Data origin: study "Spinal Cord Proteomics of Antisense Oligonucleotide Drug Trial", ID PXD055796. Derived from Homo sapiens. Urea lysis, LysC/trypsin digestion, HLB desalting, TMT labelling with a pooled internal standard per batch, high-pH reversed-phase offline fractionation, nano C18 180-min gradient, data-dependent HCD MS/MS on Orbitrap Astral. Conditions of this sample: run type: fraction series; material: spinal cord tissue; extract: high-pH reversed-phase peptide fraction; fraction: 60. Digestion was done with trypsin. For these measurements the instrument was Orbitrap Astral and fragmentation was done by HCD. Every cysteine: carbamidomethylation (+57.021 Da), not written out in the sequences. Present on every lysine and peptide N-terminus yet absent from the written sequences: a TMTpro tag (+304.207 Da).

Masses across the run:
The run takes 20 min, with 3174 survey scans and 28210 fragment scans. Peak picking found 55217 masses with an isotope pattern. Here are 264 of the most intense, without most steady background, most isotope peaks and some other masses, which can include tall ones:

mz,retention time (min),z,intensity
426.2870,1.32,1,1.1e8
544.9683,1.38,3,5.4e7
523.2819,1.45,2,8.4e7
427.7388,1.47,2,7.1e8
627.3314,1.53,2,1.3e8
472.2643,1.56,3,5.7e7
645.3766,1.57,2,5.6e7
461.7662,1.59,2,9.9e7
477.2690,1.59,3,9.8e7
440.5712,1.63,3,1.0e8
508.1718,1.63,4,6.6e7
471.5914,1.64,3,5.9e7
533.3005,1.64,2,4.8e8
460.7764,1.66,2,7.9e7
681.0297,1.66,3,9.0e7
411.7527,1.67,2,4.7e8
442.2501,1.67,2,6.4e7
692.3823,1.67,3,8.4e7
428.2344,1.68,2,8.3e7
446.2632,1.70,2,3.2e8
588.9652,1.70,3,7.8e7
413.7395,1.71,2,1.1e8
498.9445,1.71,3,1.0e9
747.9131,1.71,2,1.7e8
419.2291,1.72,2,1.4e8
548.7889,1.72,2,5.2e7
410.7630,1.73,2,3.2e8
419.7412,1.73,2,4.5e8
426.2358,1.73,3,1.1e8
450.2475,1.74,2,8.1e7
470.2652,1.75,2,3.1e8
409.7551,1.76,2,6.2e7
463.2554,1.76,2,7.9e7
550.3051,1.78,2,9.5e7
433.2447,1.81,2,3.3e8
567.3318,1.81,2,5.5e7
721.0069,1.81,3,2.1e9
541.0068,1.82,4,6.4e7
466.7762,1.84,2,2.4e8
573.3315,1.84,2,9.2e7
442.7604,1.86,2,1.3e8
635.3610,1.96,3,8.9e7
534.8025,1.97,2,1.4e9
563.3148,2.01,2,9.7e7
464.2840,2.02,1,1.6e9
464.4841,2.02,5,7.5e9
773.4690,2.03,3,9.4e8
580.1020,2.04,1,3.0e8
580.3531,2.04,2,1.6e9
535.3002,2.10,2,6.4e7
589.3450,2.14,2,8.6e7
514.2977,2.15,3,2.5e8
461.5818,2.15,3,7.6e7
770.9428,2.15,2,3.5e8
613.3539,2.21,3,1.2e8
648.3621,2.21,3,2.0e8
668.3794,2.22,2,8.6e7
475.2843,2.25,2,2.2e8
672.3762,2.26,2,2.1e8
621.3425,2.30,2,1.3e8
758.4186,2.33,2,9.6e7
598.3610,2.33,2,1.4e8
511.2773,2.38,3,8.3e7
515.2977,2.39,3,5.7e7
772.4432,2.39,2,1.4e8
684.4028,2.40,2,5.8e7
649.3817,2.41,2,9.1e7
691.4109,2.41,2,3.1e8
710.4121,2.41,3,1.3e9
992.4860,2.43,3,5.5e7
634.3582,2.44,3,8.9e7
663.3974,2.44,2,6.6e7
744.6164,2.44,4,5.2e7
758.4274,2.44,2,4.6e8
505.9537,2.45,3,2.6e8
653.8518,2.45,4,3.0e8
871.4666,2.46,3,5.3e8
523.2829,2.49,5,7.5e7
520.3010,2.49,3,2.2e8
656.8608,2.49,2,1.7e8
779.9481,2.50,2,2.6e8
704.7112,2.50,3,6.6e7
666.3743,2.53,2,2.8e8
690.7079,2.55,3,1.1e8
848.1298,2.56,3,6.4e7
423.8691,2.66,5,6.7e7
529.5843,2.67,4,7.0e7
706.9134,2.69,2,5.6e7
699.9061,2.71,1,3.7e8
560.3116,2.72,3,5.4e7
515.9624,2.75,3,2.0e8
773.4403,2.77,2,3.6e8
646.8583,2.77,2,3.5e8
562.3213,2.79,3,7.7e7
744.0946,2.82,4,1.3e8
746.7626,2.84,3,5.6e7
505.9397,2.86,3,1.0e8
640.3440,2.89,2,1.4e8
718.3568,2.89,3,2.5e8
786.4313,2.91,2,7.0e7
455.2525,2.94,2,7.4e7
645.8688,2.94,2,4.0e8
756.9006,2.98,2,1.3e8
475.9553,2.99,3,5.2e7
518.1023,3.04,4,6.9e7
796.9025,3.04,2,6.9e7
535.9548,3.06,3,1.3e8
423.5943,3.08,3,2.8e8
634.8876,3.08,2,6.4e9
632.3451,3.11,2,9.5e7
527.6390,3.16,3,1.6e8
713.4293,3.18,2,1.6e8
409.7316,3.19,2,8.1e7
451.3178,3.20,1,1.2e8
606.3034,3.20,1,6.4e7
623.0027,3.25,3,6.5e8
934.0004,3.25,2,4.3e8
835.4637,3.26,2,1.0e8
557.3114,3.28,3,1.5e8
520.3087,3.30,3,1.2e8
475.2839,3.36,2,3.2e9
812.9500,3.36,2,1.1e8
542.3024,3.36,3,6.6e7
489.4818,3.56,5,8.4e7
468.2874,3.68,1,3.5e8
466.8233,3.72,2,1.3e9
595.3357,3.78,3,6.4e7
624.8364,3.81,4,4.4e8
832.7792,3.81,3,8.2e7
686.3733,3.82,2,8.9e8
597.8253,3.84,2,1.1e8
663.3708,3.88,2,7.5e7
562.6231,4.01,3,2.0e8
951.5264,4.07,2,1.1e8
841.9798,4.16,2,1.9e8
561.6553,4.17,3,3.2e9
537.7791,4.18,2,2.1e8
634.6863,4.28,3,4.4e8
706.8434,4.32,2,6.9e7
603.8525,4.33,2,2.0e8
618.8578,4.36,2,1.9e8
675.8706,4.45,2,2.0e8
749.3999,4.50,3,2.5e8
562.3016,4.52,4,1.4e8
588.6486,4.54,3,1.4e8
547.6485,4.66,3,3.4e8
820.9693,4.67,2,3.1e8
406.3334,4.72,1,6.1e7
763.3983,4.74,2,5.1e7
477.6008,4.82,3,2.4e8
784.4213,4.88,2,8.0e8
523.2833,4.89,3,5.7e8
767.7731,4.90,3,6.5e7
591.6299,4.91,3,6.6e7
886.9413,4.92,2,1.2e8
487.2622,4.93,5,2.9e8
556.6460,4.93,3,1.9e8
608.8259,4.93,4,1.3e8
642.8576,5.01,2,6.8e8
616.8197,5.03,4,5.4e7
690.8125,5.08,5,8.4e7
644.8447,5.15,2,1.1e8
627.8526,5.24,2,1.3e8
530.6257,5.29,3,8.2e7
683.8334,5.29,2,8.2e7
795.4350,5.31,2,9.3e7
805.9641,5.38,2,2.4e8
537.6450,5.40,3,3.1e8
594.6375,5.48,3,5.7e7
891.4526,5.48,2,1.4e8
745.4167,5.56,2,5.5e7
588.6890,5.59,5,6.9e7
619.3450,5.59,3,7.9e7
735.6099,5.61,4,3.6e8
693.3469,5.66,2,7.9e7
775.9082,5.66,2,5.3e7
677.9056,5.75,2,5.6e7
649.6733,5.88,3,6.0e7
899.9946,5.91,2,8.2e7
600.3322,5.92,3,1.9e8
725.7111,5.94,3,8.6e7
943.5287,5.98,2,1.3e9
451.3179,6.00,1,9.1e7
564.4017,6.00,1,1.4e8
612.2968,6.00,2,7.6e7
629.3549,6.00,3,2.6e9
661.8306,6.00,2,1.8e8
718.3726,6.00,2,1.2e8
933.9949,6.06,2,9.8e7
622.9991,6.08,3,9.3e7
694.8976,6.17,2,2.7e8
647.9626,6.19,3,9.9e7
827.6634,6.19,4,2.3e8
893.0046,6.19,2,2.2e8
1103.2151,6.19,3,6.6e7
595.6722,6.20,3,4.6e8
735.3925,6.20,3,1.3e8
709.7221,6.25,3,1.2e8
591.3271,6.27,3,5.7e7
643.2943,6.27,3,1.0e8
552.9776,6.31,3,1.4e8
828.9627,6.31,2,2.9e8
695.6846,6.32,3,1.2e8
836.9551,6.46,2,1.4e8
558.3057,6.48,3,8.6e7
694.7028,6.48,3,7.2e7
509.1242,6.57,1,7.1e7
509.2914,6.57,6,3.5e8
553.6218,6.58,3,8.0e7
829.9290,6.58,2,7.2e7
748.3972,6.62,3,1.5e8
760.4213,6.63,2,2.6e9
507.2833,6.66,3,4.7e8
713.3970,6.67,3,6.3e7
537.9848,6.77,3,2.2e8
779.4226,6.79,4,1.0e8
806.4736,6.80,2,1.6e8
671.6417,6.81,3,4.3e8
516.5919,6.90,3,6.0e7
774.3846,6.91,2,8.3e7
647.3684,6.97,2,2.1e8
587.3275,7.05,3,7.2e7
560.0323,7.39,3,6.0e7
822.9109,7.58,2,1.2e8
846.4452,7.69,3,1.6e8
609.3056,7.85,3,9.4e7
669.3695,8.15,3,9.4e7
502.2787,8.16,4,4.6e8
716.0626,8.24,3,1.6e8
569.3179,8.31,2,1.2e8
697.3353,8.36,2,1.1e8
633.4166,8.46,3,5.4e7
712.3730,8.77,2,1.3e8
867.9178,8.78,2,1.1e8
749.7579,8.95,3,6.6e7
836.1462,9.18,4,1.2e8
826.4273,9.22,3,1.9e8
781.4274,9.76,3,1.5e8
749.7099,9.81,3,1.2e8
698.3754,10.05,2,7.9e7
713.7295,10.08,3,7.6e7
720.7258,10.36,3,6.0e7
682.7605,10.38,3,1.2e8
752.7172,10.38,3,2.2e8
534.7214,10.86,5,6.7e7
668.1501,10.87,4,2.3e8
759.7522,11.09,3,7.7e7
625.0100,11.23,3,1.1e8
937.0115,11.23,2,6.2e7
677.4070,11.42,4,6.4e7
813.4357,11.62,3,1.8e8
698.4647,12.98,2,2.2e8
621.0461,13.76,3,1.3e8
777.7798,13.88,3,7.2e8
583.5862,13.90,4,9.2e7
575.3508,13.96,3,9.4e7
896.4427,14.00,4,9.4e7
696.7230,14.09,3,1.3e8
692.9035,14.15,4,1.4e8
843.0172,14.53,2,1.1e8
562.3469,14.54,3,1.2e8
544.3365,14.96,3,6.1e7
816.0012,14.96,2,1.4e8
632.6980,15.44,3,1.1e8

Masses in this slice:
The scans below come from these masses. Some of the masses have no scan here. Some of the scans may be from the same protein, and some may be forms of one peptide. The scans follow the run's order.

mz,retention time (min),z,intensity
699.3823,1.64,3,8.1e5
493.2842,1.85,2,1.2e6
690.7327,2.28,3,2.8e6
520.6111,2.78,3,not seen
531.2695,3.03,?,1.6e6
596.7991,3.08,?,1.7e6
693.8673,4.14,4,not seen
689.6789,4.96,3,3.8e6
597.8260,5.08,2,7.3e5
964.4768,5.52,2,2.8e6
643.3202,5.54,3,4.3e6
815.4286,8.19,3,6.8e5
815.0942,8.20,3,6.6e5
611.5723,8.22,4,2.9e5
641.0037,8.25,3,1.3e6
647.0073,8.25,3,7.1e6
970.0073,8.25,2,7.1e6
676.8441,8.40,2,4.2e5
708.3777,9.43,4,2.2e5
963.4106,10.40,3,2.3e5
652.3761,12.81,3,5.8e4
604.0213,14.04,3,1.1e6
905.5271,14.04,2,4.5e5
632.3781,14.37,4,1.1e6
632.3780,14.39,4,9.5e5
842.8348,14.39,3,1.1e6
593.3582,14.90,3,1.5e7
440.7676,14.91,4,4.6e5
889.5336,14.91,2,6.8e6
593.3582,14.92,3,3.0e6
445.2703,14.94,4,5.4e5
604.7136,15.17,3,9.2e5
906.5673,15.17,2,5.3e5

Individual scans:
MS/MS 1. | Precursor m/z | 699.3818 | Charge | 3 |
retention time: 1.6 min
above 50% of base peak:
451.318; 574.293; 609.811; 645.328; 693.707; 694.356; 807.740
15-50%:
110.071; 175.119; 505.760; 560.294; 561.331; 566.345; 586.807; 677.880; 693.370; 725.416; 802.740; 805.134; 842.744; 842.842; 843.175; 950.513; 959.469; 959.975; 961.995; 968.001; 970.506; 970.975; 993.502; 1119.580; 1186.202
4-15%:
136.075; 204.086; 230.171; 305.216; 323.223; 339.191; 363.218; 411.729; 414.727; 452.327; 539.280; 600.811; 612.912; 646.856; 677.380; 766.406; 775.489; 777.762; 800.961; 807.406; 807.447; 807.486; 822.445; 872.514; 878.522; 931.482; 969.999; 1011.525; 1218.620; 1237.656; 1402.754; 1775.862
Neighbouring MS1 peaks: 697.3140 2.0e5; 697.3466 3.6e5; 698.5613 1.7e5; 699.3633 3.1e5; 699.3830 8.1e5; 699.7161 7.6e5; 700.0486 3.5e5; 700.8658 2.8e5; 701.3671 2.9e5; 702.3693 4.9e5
Assignments: {"y1": 451.318, "y2": 566.345, "y4": 807.486, "y5": 878.522, "b5++": 505.760, "b6++": 574.293, "b7": 1218.620, "b7++": 609.811, "b8++": 645.328, "y3-NH3": 677.380, "y3-NH3++": 339.191, "b7-H2O++": 600.811, "precursor-NH3+++": 693.707, "Imm-H": 110.071, "Imm-Y": 136.075, "whole tag": 305.216}
Best candidate: RYEQEHAAIQDK
Conf.: 99%

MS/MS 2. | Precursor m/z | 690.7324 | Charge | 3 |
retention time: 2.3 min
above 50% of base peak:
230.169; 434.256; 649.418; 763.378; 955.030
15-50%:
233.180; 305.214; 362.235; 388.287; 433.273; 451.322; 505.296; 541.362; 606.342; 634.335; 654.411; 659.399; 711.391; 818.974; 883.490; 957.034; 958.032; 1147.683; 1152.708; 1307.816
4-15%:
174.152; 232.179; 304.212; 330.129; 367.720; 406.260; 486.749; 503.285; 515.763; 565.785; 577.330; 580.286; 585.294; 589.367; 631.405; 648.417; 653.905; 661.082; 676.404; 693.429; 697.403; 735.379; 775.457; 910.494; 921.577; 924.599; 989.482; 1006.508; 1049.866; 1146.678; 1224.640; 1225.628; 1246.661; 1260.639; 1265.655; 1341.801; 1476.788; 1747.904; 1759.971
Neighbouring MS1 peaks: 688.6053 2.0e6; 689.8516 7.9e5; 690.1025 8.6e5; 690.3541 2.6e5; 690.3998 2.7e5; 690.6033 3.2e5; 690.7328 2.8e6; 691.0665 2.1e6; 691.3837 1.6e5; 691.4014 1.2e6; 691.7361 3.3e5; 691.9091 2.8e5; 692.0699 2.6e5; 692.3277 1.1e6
Assignments: {"y1": 451.322, "y3": 649.418, "y4++": 541.362, "y6": 1307.816, "y6++": 654.411, "y9++": 818.974, "b1": 434.256, "b2": 505.296, "b3": 634.335, "b4": 763.378, "b6": 989.482, "b7++": 711.391, "y3-H2O": 631.405, "a1": 406.260, "a3": 606.342, "a4": 735.379, "int AEE": 330.129, "int PEK": 659.399, "whole tag": 305.214}
Best candidate: EAEEPEKPTK
Conf.: 99%

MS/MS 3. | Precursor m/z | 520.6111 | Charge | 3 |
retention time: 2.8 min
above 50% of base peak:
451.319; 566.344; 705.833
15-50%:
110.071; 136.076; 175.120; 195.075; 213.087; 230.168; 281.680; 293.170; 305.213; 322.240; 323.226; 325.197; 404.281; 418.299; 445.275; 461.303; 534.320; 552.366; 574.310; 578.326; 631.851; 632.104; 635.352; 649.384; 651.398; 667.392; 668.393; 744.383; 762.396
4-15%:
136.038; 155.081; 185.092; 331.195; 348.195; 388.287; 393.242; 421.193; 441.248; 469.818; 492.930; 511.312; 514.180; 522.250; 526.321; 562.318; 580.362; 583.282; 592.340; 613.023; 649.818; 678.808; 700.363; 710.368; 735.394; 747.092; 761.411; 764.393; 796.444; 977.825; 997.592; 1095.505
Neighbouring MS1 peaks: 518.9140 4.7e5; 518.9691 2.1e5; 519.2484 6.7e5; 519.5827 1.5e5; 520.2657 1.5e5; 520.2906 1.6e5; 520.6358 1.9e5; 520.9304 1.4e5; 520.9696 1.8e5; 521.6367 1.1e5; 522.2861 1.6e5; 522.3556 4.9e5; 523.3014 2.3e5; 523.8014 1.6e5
Assignments: {"y1": 451.319, "y2": 566.344, "y3++": 348.195, "y4": 796.444, "b1": 418.299, "b2": 578.326, "b3": 635.352, "b4": 764.393, "whole tag": 305.213}
Best candidate: LCGETEDK
Conf.: 99%

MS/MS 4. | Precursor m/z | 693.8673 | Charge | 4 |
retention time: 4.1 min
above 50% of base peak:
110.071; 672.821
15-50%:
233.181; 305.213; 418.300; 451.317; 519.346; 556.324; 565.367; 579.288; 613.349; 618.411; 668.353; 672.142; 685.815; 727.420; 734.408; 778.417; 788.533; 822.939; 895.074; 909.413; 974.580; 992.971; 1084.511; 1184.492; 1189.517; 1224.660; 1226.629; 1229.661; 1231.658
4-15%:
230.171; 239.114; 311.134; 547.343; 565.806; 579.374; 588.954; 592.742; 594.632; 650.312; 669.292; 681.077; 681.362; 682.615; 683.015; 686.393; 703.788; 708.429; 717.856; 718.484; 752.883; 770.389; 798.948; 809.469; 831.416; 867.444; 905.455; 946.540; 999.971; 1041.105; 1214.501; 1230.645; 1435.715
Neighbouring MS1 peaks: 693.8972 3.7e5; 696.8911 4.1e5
Assignments: {"y1": 451.317, "y2": 579.374, "y3": 708.429, "y4": 809.469, "y5": 946.540, "y9++": 717.856, "y11++": 831.416, "y14++": 992.971, "b1": 418.300, "b2": 519.346, "b3": 618.411, "b5": 788.533, "b7": 974.580, "b8++": 556.324, "b9++": 613.349, "b11++": 734.408, "b14-NH3++": 905.455, "Imm-H": 110.071, "whole tag": 305.213}
Best candidate: ITVVAGEHNIEETEHTEQK
Conf.: 99%

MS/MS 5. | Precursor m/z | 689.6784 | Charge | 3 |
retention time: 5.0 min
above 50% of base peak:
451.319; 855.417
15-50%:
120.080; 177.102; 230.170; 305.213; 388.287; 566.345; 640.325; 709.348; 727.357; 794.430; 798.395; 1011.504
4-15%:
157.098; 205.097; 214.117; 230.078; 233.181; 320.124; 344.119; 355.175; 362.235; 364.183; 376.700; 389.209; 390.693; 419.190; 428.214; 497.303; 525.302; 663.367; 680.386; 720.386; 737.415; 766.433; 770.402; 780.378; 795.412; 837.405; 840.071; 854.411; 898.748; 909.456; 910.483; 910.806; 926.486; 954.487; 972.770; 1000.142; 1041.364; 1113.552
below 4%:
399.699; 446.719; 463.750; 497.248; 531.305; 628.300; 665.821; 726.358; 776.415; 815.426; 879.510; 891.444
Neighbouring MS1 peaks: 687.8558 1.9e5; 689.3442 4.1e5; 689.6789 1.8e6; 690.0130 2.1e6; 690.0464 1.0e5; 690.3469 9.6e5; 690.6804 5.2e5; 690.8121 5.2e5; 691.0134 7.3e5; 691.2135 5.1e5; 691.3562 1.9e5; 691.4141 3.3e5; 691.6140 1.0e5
Assignments: {"y1": 451.319, "y2": 566.345, "y3": 680.386, "y4": 737.415, "y5": 794.430, "y6": 909.456, "y8": 1113.552, "b1": 362.235, "b2": 525.302, "b3": 640.325, "b4": 727.357, "b5": 798.395, "b6": 855.417, "b7": 954.487, "b8": 1011.504, "y3-NH3": 663.367, "y4-NH3": 720.386, "y5-H2O": 776.415, "y5-NH3++": 389.209, "y6-H2O": 891.444, "y6-NH3++": 446.719, "b4-H2O": 709.348, "b5-H2O": 780.378, "b6-H2O": 837.405, "a2": 497.303, "a5": 770.402, "a7": 926.486, "int GV": 157.098, "int GF-CO": 177.102, "int GF": 205.097, "int GVG": 214.117, "int ND": 230.078, "int GFD": 320.124, "int DGGN": 344.119, "int VGFD": 419.190, "Imm-F": 120.080, "whole tag": 305.213}
Best candidate: GYDSAGVGFDGGNDK
Conf.: 99%

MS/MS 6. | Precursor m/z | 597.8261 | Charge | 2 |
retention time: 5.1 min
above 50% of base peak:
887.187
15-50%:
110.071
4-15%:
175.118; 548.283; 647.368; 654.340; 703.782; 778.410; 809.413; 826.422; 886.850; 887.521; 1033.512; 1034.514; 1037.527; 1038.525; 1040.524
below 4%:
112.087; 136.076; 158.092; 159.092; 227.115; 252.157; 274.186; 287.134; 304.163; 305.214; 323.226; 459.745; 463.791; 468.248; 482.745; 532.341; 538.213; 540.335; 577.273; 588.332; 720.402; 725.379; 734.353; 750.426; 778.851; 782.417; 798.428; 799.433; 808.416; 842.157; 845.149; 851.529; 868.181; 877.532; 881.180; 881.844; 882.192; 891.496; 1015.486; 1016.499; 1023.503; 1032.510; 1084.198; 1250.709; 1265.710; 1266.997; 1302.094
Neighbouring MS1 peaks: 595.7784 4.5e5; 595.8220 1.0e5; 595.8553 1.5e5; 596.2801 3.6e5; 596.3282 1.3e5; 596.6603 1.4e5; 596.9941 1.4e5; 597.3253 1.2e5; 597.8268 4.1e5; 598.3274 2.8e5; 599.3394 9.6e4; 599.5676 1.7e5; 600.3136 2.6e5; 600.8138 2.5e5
Assignments: {"y1": 175.118, "y2": 304.163, "y4": 548.283, "y6": 734.353, "b3": 532.341, "b4": 647.368, "b5": 778.410, "b6": 891.496, "y1-NH3": 158.092, "y2-NH3": 287.134, "Imm-R-NH3": 112.087, "whole tag": 305.214}
Best candidate: GVADMLER
Conf.: 90%

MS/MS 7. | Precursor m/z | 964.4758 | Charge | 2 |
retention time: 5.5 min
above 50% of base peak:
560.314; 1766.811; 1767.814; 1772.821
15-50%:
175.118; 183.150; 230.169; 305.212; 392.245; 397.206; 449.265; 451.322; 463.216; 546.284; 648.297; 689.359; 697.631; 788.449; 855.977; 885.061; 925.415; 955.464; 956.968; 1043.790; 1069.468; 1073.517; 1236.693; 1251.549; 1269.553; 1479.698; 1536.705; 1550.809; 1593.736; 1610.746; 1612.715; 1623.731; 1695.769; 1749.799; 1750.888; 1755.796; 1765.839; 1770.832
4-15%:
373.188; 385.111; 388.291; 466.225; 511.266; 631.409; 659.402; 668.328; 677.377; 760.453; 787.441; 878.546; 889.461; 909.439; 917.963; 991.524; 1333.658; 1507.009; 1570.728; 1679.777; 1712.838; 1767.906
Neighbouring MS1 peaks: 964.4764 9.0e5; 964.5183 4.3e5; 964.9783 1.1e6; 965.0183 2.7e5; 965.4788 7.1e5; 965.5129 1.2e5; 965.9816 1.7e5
Assignments: {"y1": 175.118, "y5": 560.314, "y6": 689.359, "y8": 909.439, "y9": 1069.468, "y11": 1269.553, "y13": 1479.698, "y14": 1536.705, "b1": 392.245, "b2": 449.265, "b4": 659.402, "b5": 788.449, "y11-H2O": 1251.549, "a4": 631.409, "a5": 760.453, "precursor-H2O++": 955.464, "int GPLE": 397.206, "int YGEL": 463.216, "whole tag": 305.212}
Best candidate: SGPLEACYGELGQSR
Conf.: 99%

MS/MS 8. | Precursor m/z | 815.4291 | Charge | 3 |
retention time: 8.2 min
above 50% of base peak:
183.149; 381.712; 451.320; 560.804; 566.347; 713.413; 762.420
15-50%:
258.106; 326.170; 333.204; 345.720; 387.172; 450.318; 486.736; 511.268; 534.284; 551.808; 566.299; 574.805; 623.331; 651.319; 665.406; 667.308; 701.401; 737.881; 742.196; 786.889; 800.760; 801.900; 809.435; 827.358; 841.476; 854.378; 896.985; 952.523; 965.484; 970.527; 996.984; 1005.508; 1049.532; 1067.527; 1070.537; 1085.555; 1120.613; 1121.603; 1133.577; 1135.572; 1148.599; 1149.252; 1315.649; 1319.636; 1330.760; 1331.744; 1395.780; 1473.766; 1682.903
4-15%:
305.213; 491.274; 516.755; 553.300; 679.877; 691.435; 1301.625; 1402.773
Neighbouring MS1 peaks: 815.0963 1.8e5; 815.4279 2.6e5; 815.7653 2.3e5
Assignments: {"y1": 451.320, "y2": 566.347, "y3": 713.413, "y4": 841.476, "y5": 970.527, "y6": 1085.555, "b3": 762.420, "b3++": 381.712, "b6": 1049.532, "b7": 1148.599, "b7++": 574.805, "b8++": 623.331, "b9++": 679.877, "b10": 1473.766, "b11++": 801.900, "b14++": 996.984, "y6-H2O": 1067.527, "b6-NH3++": 516.755, "b7-NH3++": 566.299, "a7": 1120.613, "int EQ": 258.106, "int PID": 326.170, "whole tag": 305.213}
Best candidate: WRN[Deamidated]GETVPIDEQFDK isolated at M+1
Conf.: 60%

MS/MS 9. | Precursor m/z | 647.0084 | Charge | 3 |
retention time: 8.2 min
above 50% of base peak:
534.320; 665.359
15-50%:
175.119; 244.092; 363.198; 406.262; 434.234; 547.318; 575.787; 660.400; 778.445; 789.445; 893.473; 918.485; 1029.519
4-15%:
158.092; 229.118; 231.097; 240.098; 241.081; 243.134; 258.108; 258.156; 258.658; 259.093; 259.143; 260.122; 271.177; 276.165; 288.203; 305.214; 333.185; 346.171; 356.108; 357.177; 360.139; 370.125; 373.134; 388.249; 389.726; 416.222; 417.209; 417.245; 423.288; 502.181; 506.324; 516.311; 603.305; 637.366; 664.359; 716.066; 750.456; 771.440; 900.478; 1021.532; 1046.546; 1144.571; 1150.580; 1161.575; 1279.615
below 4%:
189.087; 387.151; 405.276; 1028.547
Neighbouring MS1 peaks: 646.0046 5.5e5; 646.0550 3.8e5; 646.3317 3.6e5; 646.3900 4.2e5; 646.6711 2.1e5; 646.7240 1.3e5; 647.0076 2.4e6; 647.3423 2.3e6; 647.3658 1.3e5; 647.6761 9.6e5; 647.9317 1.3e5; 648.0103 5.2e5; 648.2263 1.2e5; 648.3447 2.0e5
Assignments: {"y1": 175.119, "y2": 276.165, "y3": 363.198, "y4": 434.234, "y5": 547.318, "y6": 660.400, "y7": 789.445, "y8": 918.485, "y9": 1046.546, "y10": 1161.575, "b1": 406.262, "b2": 534.320, "b3": 665.359, "b4": 778.445, "b5": 893.473, "b6": 1021.532, "b7": 1150.580, "b8": 1279.615, "y1-NH3": 158.092, "y2-H2O": 258.156, "y2-NH3": 259.143, "y3-NH3": 346.171, "y4-H2O": 416.222, "y4-NH3": 417.209, "y7-H2O": 771.440, "y8-H2O": 900.478, "y9-H2O": 1028.547, "y9-NH3": 1029.519, "b2-H2O": 516.311, "a2": 506.324, "a3": 637.366, "int ST": 189.087, "int LD": 229.118, "int EE-CO": 231.097, "int QE-H2O": 240.098, "int EE-H2O": 241.081, "int EL": 243.134, "int DQ": 244.092, "int QE": 258.108, "int EE": 259.093, "int AST": 260.122, "int LDQ": 357.177, "int DQE": 373.134, "int QEE": 387.151, "int DQEE": 502.181, "whole tag": 305.214}
Best candidate: TQMLDQEELLASTR
Conf.: 99%

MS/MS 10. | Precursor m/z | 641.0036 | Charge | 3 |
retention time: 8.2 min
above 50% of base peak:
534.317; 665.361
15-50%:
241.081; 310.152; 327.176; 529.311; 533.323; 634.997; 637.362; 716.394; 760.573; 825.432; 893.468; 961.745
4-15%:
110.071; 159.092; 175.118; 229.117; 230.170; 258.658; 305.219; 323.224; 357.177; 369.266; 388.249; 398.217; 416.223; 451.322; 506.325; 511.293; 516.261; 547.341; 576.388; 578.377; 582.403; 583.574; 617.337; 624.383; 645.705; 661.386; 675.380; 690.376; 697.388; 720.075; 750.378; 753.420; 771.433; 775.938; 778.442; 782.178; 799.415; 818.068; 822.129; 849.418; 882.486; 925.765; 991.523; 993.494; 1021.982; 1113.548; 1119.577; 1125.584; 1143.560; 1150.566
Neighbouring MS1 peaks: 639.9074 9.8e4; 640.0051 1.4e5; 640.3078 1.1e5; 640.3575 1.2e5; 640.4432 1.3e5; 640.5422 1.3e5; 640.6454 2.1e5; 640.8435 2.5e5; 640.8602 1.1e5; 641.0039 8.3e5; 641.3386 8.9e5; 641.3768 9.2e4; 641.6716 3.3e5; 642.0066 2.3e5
Relative to scan 9, the neutral mass is about 18.01 Da lighter. Recurring here: that scan's b2, b3, b4, b5, b7 and y1. Shifted by that mass: that scan's y4 to 416.223, y5 to 529.311, y7 to 771.433, y10 to 1143.560.
Assignments: {"y1": 175.118, "y4": 416.223, "y5": 529.311, "y7": 771.433, "y10": 1143.560, "b2": 534.317, "b3": 665.361, "b4": 778.442, "b5": 893.468, "b7": 1150.566, "y3-H2O": 327.176, "y4-H2O": 398.217, "y5-H2O": 511.293, "y6-H2O": 624.383, "y7-H2O": 753.420, "a2": 506.325, "a3": 637.362, "precursor-H2O+++": 634.997, "int LD": 229.117, "int LDQ": 357.177}
Best candidate: TQMLDQEELLAST[Dehydrated]R
Conf.: 50%
Also possible: TQMLDQEELLAS[Dehydrated]TR - 35%
The doubt is over which residue is modified.

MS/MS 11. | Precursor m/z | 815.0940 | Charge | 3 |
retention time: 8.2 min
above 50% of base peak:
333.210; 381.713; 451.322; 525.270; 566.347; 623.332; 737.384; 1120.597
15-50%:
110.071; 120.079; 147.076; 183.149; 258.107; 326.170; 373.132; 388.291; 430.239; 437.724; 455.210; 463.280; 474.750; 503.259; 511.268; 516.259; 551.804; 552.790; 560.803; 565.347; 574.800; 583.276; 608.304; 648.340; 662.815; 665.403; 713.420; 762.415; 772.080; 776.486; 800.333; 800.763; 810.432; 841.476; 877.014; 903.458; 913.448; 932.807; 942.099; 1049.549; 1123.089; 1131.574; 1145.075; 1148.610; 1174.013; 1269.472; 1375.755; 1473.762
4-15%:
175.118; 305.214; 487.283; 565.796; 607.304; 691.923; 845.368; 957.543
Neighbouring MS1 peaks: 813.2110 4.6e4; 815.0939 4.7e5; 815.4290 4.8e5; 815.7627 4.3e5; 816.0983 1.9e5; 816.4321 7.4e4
Assignments: {"y1": 451.322, "y2": 566.347, "y3": 713.420, "y4": 841.476, "y8++": 648.340, "b3": 762.415, "b3++": 381.713, "b5++": 474.750, "b6": 1049.549, "b6++": 525.270, "b7": 1148.610, "b7++": 574.800, "b8++": 623.332, "b10": 1473.762, "b10++": 737.384, "b6-H2O++": 516.259, "b7-NH3": 1131.574, "b7-H2O++": 565.796, "int EQ": 258.107, "int PID": 326.170, "int DEQ": 373.132, "int PIDE": 455.210, "int PIDEQ": 583.276, "Imm-F": 120.079, "whole tag": 305.214}
Best candidate: WRN[Deamidated]GETVPIDEQFDK
Conf.: 99%

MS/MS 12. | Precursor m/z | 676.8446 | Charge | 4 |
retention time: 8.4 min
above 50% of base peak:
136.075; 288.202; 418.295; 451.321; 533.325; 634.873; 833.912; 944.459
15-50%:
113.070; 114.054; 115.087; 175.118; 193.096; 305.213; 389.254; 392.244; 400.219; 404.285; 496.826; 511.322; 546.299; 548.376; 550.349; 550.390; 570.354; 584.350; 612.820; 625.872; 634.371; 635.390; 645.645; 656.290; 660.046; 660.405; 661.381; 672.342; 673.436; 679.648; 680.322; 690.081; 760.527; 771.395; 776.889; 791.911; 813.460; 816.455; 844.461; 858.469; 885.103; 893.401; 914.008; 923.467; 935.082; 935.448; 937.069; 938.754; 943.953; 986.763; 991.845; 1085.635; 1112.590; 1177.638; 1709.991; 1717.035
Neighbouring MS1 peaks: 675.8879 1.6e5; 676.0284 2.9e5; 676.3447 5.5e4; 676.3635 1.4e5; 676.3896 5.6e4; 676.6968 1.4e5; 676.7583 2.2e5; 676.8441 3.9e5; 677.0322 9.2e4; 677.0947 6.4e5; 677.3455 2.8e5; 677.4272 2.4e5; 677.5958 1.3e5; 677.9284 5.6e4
Assignments: {"y1": 175.118, "y2": 288.202, "y6++": 392.244, "y9++": 612.820, "y12++": 776.889, "b1": 418.295, "b2": 533.325, "b3": 661.381, "y3-NH3": 400.219, "precursor-H2O++++": 672.342, "Imm-Y": 136.075, "whole tag": 305.213}
Best candidate: LDQRGYN[Deamidated]AQEYYDRIPELR
Conf.: 60%
Also possible: LDQ[Deamidated]RGYNAQEYYDRIPELR - 15%; LDQRGYNAQEYYDRIPELR isolated at M+1 - 10%
The 1 Da shift has two readings: isotope or deamidation.

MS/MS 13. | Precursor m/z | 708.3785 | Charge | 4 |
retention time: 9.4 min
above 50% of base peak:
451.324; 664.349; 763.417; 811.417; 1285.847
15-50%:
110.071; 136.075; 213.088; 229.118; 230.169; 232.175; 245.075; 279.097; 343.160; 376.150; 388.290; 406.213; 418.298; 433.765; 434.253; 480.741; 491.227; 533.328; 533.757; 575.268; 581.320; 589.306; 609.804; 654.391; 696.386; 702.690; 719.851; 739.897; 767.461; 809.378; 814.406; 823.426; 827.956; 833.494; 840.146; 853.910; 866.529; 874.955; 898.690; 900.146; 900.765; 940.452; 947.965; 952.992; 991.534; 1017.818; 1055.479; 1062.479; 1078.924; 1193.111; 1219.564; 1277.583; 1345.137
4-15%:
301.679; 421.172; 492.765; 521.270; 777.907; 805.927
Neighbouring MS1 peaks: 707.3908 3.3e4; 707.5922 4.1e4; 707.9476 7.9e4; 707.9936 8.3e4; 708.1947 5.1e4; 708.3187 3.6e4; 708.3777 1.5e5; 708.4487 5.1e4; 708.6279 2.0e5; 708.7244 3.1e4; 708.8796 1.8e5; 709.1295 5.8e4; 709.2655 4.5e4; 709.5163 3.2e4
Assignments: {"y1": 451.324, "y4": 767.461, "y5": 866.529, "y5++": 433.765, "y13++": 827.956, "b1": 434.253, "b3": 664.349, "b4": 763.417, "b6": 991.534, "int VEN": 343.160, "int PDY": 376.150, "int DYAA": 421.172, "Imm-Y": 136.075}
Best candidate: EETVVENATPDYAAGLVSTQK
Conf.: 90%

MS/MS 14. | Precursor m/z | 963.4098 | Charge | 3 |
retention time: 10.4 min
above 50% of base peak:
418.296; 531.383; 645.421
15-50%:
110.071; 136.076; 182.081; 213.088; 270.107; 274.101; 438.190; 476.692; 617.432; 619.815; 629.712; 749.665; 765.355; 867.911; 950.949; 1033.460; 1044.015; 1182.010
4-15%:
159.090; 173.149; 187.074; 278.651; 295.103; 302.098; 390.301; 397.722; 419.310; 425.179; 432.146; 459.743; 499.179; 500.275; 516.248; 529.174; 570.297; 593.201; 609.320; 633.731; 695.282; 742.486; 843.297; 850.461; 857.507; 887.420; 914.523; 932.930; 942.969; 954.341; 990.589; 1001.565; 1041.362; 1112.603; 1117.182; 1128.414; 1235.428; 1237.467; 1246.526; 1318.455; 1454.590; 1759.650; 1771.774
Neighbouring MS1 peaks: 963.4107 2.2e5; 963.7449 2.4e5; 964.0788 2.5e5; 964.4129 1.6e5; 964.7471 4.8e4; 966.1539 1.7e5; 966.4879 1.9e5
Assignments: {"y1": 182.081, "b1": 418.296, "b2": 531.383, "b3": 645.421, "b4": 742.486, "b5": 857.507, "b6": 914.523, "b7": 1001.565, "b20++": 1182.010, "b21++": 1246.526, "b8-H2O": 1112.603, "a1": 390.301, "a3": 617.432, "int PD": 213.088, "int PDG": 270.107, "int GSE": 274.101, "int GDE": 302.098, "int GWGH": 438.190, "Imm-H": 110.071, "Imm-Y": 136.076, "Imm-W": 159.090}
Best candidate: LINPDGSESGCGGWGHMMGDEGSAY
Conf.: 90%

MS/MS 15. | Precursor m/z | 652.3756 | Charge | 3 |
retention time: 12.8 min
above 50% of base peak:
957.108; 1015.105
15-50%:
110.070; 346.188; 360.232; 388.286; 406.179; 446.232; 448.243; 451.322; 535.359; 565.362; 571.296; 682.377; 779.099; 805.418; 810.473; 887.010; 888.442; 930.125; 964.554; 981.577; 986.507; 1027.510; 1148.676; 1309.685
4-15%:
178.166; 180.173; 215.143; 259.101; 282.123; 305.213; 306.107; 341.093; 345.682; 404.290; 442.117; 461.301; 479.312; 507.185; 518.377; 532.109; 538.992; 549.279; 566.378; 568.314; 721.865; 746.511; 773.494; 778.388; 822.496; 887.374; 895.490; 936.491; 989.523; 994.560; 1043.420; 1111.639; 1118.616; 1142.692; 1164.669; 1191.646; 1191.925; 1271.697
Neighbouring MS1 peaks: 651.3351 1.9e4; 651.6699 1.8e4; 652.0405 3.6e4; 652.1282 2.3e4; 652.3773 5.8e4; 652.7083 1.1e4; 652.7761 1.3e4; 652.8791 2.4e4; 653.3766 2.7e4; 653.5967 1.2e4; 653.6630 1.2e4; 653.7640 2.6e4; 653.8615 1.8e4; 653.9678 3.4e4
Assignments: -
Best candidate: unidentified

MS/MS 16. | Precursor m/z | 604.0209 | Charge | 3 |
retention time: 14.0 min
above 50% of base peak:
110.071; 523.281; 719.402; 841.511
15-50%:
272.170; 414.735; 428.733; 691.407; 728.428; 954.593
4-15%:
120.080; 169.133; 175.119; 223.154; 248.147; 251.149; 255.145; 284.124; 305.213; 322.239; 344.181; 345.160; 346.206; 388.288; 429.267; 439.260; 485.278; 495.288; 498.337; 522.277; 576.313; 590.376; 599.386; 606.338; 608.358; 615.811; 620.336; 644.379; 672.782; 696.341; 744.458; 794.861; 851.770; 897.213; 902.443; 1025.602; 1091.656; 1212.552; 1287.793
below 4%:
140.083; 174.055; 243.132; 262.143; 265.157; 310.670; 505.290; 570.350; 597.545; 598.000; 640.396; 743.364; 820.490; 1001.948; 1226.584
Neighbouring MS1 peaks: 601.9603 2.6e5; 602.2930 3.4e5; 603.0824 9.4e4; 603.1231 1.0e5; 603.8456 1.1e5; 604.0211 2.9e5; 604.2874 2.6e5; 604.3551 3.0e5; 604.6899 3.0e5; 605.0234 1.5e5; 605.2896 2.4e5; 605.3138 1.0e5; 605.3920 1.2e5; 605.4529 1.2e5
Assignments: {"y1": 175.119, "y2": 272.170, "y4": 498.337, "y5": 599.386, "y6": 728.428, "y7": 841.511, "y8": 954.593, "y9": 1091.656, "b1": 523.281, "b2": 620.336, "b3": 719.402, "b4++": 428.733, "b5++": 485.278, "b7++": 606.338, "y2-NH3": 255.145, "a1": 495.288, "a3": 691.407, "int HL-CO": 223.154, "int LE": 243.132, "int HL": 251.149, "int LET": 344.181, "Imm-H": 110.071, "whole tag": 305.213}
Best candidate: W[Dioxidation]PVHLLETLLPR
Conf.: 90%

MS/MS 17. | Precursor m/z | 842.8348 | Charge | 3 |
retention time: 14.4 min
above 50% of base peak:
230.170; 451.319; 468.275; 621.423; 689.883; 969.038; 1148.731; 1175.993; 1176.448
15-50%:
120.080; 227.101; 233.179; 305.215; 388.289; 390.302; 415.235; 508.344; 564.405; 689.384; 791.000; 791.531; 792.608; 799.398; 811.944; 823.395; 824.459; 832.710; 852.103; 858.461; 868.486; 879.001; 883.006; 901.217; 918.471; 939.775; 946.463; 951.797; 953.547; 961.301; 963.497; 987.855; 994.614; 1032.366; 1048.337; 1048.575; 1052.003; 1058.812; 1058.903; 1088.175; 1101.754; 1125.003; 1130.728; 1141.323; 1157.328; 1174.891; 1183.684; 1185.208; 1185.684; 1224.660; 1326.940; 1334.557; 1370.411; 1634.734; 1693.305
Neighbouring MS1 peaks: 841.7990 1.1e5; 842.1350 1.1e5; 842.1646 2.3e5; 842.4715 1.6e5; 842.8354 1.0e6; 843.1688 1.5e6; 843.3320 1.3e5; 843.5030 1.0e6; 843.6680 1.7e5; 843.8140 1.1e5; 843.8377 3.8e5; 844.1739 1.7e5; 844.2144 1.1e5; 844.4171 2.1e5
Assignments: {"y1": 451.319, "y2": 564.405, "y3": 621.423, "y5": 791.531, "y8": 1148.731, "b1": 468.275, "b4": 799.398, "b5": 946.463, "b6++": 689.883, "b8++": 811.944, "b9++": 868.486, "b11++": 953.547, "a5": 918.471, "int PFLG": 415.235, "Imm-F": 120.080, "whole tag": 305.215}
Best candidate: YMEAFKPFLGIGLK
Conf.: 99%

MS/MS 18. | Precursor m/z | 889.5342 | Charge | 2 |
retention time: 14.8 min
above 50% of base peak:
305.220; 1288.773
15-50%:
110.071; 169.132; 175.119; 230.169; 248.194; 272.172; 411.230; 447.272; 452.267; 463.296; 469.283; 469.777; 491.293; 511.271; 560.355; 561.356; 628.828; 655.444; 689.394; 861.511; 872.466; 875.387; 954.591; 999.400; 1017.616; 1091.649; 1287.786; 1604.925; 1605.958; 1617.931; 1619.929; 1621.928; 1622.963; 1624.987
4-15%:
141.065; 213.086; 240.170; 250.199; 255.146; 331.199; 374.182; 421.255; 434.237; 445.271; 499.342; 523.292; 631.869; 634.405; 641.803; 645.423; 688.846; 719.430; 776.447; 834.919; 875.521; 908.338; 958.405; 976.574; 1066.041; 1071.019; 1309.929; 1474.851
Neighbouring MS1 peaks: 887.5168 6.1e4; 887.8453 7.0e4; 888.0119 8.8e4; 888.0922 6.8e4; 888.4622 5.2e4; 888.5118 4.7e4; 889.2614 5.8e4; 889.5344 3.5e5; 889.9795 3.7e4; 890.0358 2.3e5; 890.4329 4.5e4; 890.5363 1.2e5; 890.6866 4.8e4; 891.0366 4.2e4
Compared with scan 16, this peptide measures about 31.99 Da lighter. Shared peaks include scan 16's y1, y2, y8 and y9. Shifted by that mass: scan 16's b1 to 491.293.
Assignments: {"y1": 175.119, "y2": 272.172, "y7++": 421.255, "y8": 954.591, "y9": 1091.649, "y11": 1287.786, "b1": 491.293, "y2-NH3": 255.146, "y8-NH3++": 469.283, "b8-H2O++": 631.869, "a1": 463.296, "a2": 560.355, "int PVHL": 447.272, "int PVHLLE": 689.394, "Imm-H": 110.071}
Best candidate: WPVHLLETLLPR
Conf.: 99%

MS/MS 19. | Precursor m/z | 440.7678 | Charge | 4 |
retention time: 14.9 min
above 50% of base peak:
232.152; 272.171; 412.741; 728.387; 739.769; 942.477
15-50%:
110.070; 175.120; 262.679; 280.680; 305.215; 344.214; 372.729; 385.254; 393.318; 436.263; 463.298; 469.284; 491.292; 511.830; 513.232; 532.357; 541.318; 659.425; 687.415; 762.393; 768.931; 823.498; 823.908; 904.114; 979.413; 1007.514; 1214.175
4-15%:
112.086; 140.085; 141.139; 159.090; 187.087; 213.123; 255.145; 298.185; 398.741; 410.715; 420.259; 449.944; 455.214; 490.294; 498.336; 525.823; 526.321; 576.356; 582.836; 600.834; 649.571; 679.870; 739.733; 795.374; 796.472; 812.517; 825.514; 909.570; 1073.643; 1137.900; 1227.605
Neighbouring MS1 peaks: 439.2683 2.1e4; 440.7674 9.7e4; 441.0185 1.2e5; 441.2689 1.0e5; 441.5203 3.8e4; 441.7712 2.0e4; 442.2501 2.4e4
Against scan 18, the neutral mass is about 18.01 Da lighter. The peaks in common include that scan's b1, y1 and y2. Shifted by that mass: scan 18's y9 to 1073.643.
Assignments: {"y1": 175.120, "y2": 272.171, "y3": 385.254, "y4": 498.336, "y7": 823.498, "y9": 1073.643, "b1": 491.292, "b3": 687.415, "b4++": 412.741, "b5++": 469.284, "b6++": 525.823, "y2-NH3": 255.145, "a1": 463.298, "a3": 659.425, "precursor-H2O++++": 436.263, "Imm-H": 110.070, "Imm-R-NH3": 112.086, "Imm-W": 159.090, "whole tag": 305.215, "b6++ M+1": 526.321}
Best candidate: WPVHLLET[Dehydrated]LLPR
Conf.: 60%
Also possible: WPVHLLE[Dehydrated]TLLPR - 25%
The doubt is over which residue is modified.

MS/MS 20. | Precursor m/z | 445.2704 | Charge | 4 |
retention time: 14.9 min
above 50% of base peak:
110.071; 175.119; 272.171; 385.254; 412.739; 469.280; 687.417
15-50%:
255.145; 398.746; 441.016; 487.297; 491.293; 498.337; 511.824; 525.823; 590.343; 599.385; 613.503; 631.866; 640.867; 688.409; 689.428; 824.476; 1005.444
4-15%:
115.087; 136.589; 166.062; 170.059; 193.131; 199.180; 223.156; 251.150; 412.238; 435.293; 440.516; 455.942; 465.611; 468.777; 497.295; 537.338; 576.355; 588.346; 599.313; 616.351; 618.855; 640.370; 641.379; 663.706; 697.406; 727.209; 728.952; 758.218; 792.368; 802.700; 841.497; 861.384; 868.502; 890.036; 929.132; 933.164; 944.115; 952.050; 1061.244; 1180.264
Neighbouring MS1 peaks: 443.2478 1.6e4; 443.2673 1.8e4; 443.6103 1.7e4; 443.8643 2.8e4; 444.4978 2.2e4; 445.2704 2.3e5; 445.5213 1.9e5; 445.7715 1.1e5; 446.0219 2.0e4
The same neutral mass as scan 18, at another charge and at about the same time. Recurring here: scan 18's b1, y1 and y2.
Assignments: {"y1": 175.119, "y2": 272.171, "y2++": 136.589, "y3": 385.254, "y3++": 193.131, "y4": 498.337, "y5": 599.385, "b1": 491.293, "b2": 588.346, "b3": 687.417, "b4": 824.476, "b4++": 412.739, "b5++": 469.280, "b6++": 525.823, "b7++": 590.343, "b8++": 640.867, "b9++": 697.406, "y2-NH3": 255.145, "b8-H2O++": 631.866, "b9-H2O++": 688.409, "precursor-NH3++++": 441.016, "int HL-CO": 223.156, "int HL": 251.150, "Imm-H": 110.071}
Best candidate: WPVHLLETLLPR
Conf.: 99%

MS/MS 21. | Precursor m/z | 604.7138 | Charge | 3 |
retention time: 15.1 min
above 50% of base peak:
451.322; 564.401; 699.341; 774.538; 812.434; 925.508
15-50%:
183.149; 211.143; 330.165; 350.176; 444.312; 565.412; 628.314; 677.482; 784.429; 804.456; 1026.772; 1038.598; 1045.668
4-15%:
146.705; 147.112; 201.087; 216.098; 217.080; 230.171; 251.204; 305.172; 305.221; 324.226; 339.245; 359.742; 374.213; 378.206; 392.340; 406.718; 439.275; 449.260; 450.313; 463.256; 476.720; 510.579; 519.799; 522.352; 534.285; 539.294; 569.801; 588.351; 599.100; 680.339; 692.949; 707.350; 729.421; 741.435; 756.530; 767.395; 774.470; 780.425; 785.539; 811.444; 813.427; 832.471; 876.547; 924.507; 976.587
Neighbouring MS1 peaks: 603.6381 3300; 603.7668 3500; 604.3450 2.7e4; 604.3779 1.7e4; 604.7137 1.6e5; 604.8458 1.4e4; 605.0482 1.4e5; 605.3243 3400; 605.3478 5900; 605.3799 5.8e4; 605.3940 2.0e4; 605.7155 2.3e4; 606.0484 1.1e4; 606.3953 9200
Assignments: {"y1": 451.322, "y2": 564.401, "y3": 677.482, "y3++": 339.245, "y4": 774.538, "y5++": 444.312, "b2": 628.314, "b3": 699.341, "b4": 812.434, "b5": 925.508, "b6": 1038.598, "y4-H2O": 756.530, "a4": 784.429, "int LP-CO": 183.149, "int LP": 211.143, "int LLP": 324.226}
Best candidate: YCALLLPLLK
Conf.: 99%

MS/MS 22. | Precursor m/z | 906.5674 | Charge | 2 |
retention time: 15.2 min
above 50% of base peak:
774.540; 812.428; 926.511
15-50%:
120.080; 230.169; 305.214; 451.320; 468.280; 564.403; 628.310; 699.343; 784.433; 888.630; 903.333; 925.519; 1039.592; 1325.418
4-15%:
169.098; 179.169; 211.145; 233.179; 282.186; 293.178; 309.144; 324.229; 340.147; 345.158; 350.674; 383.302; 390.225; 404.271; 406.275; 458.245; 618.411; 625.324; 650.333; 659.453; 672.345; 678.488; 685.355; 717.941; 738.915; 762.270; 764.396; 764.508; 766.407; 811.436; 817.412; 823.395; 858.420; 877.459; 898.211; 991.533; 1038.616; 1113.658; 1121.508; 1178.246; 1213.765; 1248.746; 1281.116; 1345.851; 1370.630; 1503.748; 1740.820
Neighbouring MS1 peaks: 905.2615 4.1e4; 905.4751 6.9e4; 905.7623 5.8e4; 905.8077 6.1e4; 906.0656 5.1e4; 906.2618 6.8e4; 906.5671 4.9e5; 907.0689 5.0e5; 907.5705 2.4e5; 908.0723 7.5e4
Same neutral mass as scan 21, at another charge and at about the same time. Shared peaks include that scan's b2, b3, b4, b5, b6, y1, y2 and y4.
Assignments: {"y1": 451.320, "y2": 564.403, "y4": 774.540, "b1": 468.280, "b2": 628.310, "b3": 699.343, "b4": 812.428, "b5": 925.519, "b6": 1038.616, "b8": 1248.746, "a4": 784.433, "int LLP": 324.229, "int CAL": 345.158, "int CALL": 458.245, "whole tag": 305.214}
Best candidate: YCALLLPLLK
Conf.: 99%

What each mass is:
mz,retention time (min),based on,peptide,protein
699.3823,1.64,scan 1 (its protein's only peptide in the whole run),RYEQEHAAIQDK,CHCHD6 (rests on one peptide)
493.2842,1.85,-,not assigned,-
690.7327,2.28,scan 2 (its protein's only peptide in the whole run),EAEEPEKPTK,TRPM3 (rests on one peptide)
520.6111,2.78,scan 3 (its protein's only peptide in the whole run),LCGETEDK,ARHGAP44 (rests on one peptide)
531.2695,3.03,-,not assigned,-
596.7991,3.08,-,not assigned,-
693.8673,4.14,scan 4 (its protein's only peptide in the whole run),ITVVAGEHNIEETEHTEQK,F9 (rests on one peptide)
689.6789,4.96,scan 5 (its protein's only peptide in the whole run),GYDSAGVGFDGGNDK,GFPT1 (rests on one peptide)
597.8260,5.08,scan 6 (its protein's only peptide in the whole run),GVADMLER,INTS14 (rests on one peptide)
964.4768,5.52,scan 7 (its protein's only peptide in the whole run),SGPLEACYGELGQSR,MTMR10 (rests on one peptide)
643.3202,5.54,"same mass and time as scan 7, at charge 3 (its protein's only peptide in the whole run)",SGPLEACYGELGQSR,MTMR10 (rests on one peptide)
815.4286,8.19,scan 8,WRN[Deamidated]GETVPIDEQFDK isolated at M+1 (uncertain),"KIF5B, if the peptide is right"
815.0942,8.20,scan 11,WRN[Deamidated]GETVPIDEQFDK,KIF5B
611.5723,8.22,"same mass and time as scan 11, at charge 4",WRN[Deamidated]GETVPIDEQFDK,KIF5B
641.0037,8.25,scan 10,TQMLDQEELLAST[Dehydrated]R (site uncertain),KIF5B
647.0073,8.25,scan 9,TQMLDQEELLASTR,KIF5B
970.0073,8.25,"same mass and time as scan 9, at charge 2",TQMLDQEELLASTR,KIF5B
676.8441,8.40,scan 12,LDQRGYN[Deamidated]AQEYYDRIPELR (uncertain),PYGM
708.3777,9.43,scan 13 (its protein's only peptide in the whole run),EETVVENATPDYAAGLVSTQK,NELFA (rests on one peptide)
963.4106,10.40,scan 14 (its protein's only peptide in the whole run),LINPDGSESGCGGWGHMMGDEGSAY,NAGK (rests on one peptide)
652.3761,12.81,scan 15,not assigned,-
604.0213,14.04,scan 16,W[Dioxidation]PVHLLETLLPR,PYGM
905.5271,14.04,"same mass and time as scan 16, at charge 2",W[Dioxidation]PVHLLETLLPR,PYGM
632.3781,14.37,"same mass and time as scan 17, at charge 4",YMEAFKPFLGIGLK,KPNB1
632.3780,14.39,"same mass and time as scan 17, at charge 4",YMEAFKPFLGIGLK,KPNB1
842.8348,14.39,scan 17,YMEAFKPFLGIGLK,KPNB1
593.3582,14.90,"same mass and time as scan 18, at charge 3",WPVHLLETLLPR,PYGM
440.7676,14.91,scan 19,WPVHLLET[Dehydrated]LLPR (site uncertain),PYGM
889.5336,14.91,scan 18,WPVHLLETLLPR,PYGM
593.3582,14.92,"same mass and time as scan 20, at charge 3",WPVHLLETLLPR,PYGM
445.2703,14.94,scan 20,WPVHLLETLLPR,PYGM
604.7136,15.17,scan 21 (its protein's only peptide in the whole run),YCALLLPLLK,EIF2B5 (rests on one peptide)
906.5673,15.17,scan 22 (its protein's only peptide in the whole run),YCALLLPLLK,EIF2B5 (rests on one peptide)

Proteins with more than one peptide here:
- Scans 9, 10 and 11: 2 peptides of Kinesin-1 heavy chain (KIF5B, P33176). These scans cover residues 368-382 and 451-464 of its 963 residues. Scan 8 may belong here too.
- Scans 12, 16, 18, 19 and 20: 2 peptides of Glycogen phosphorylase, muscle form (PYGM, P11217). These scans cover residues 388-399 and 722-740 of its 842 residues.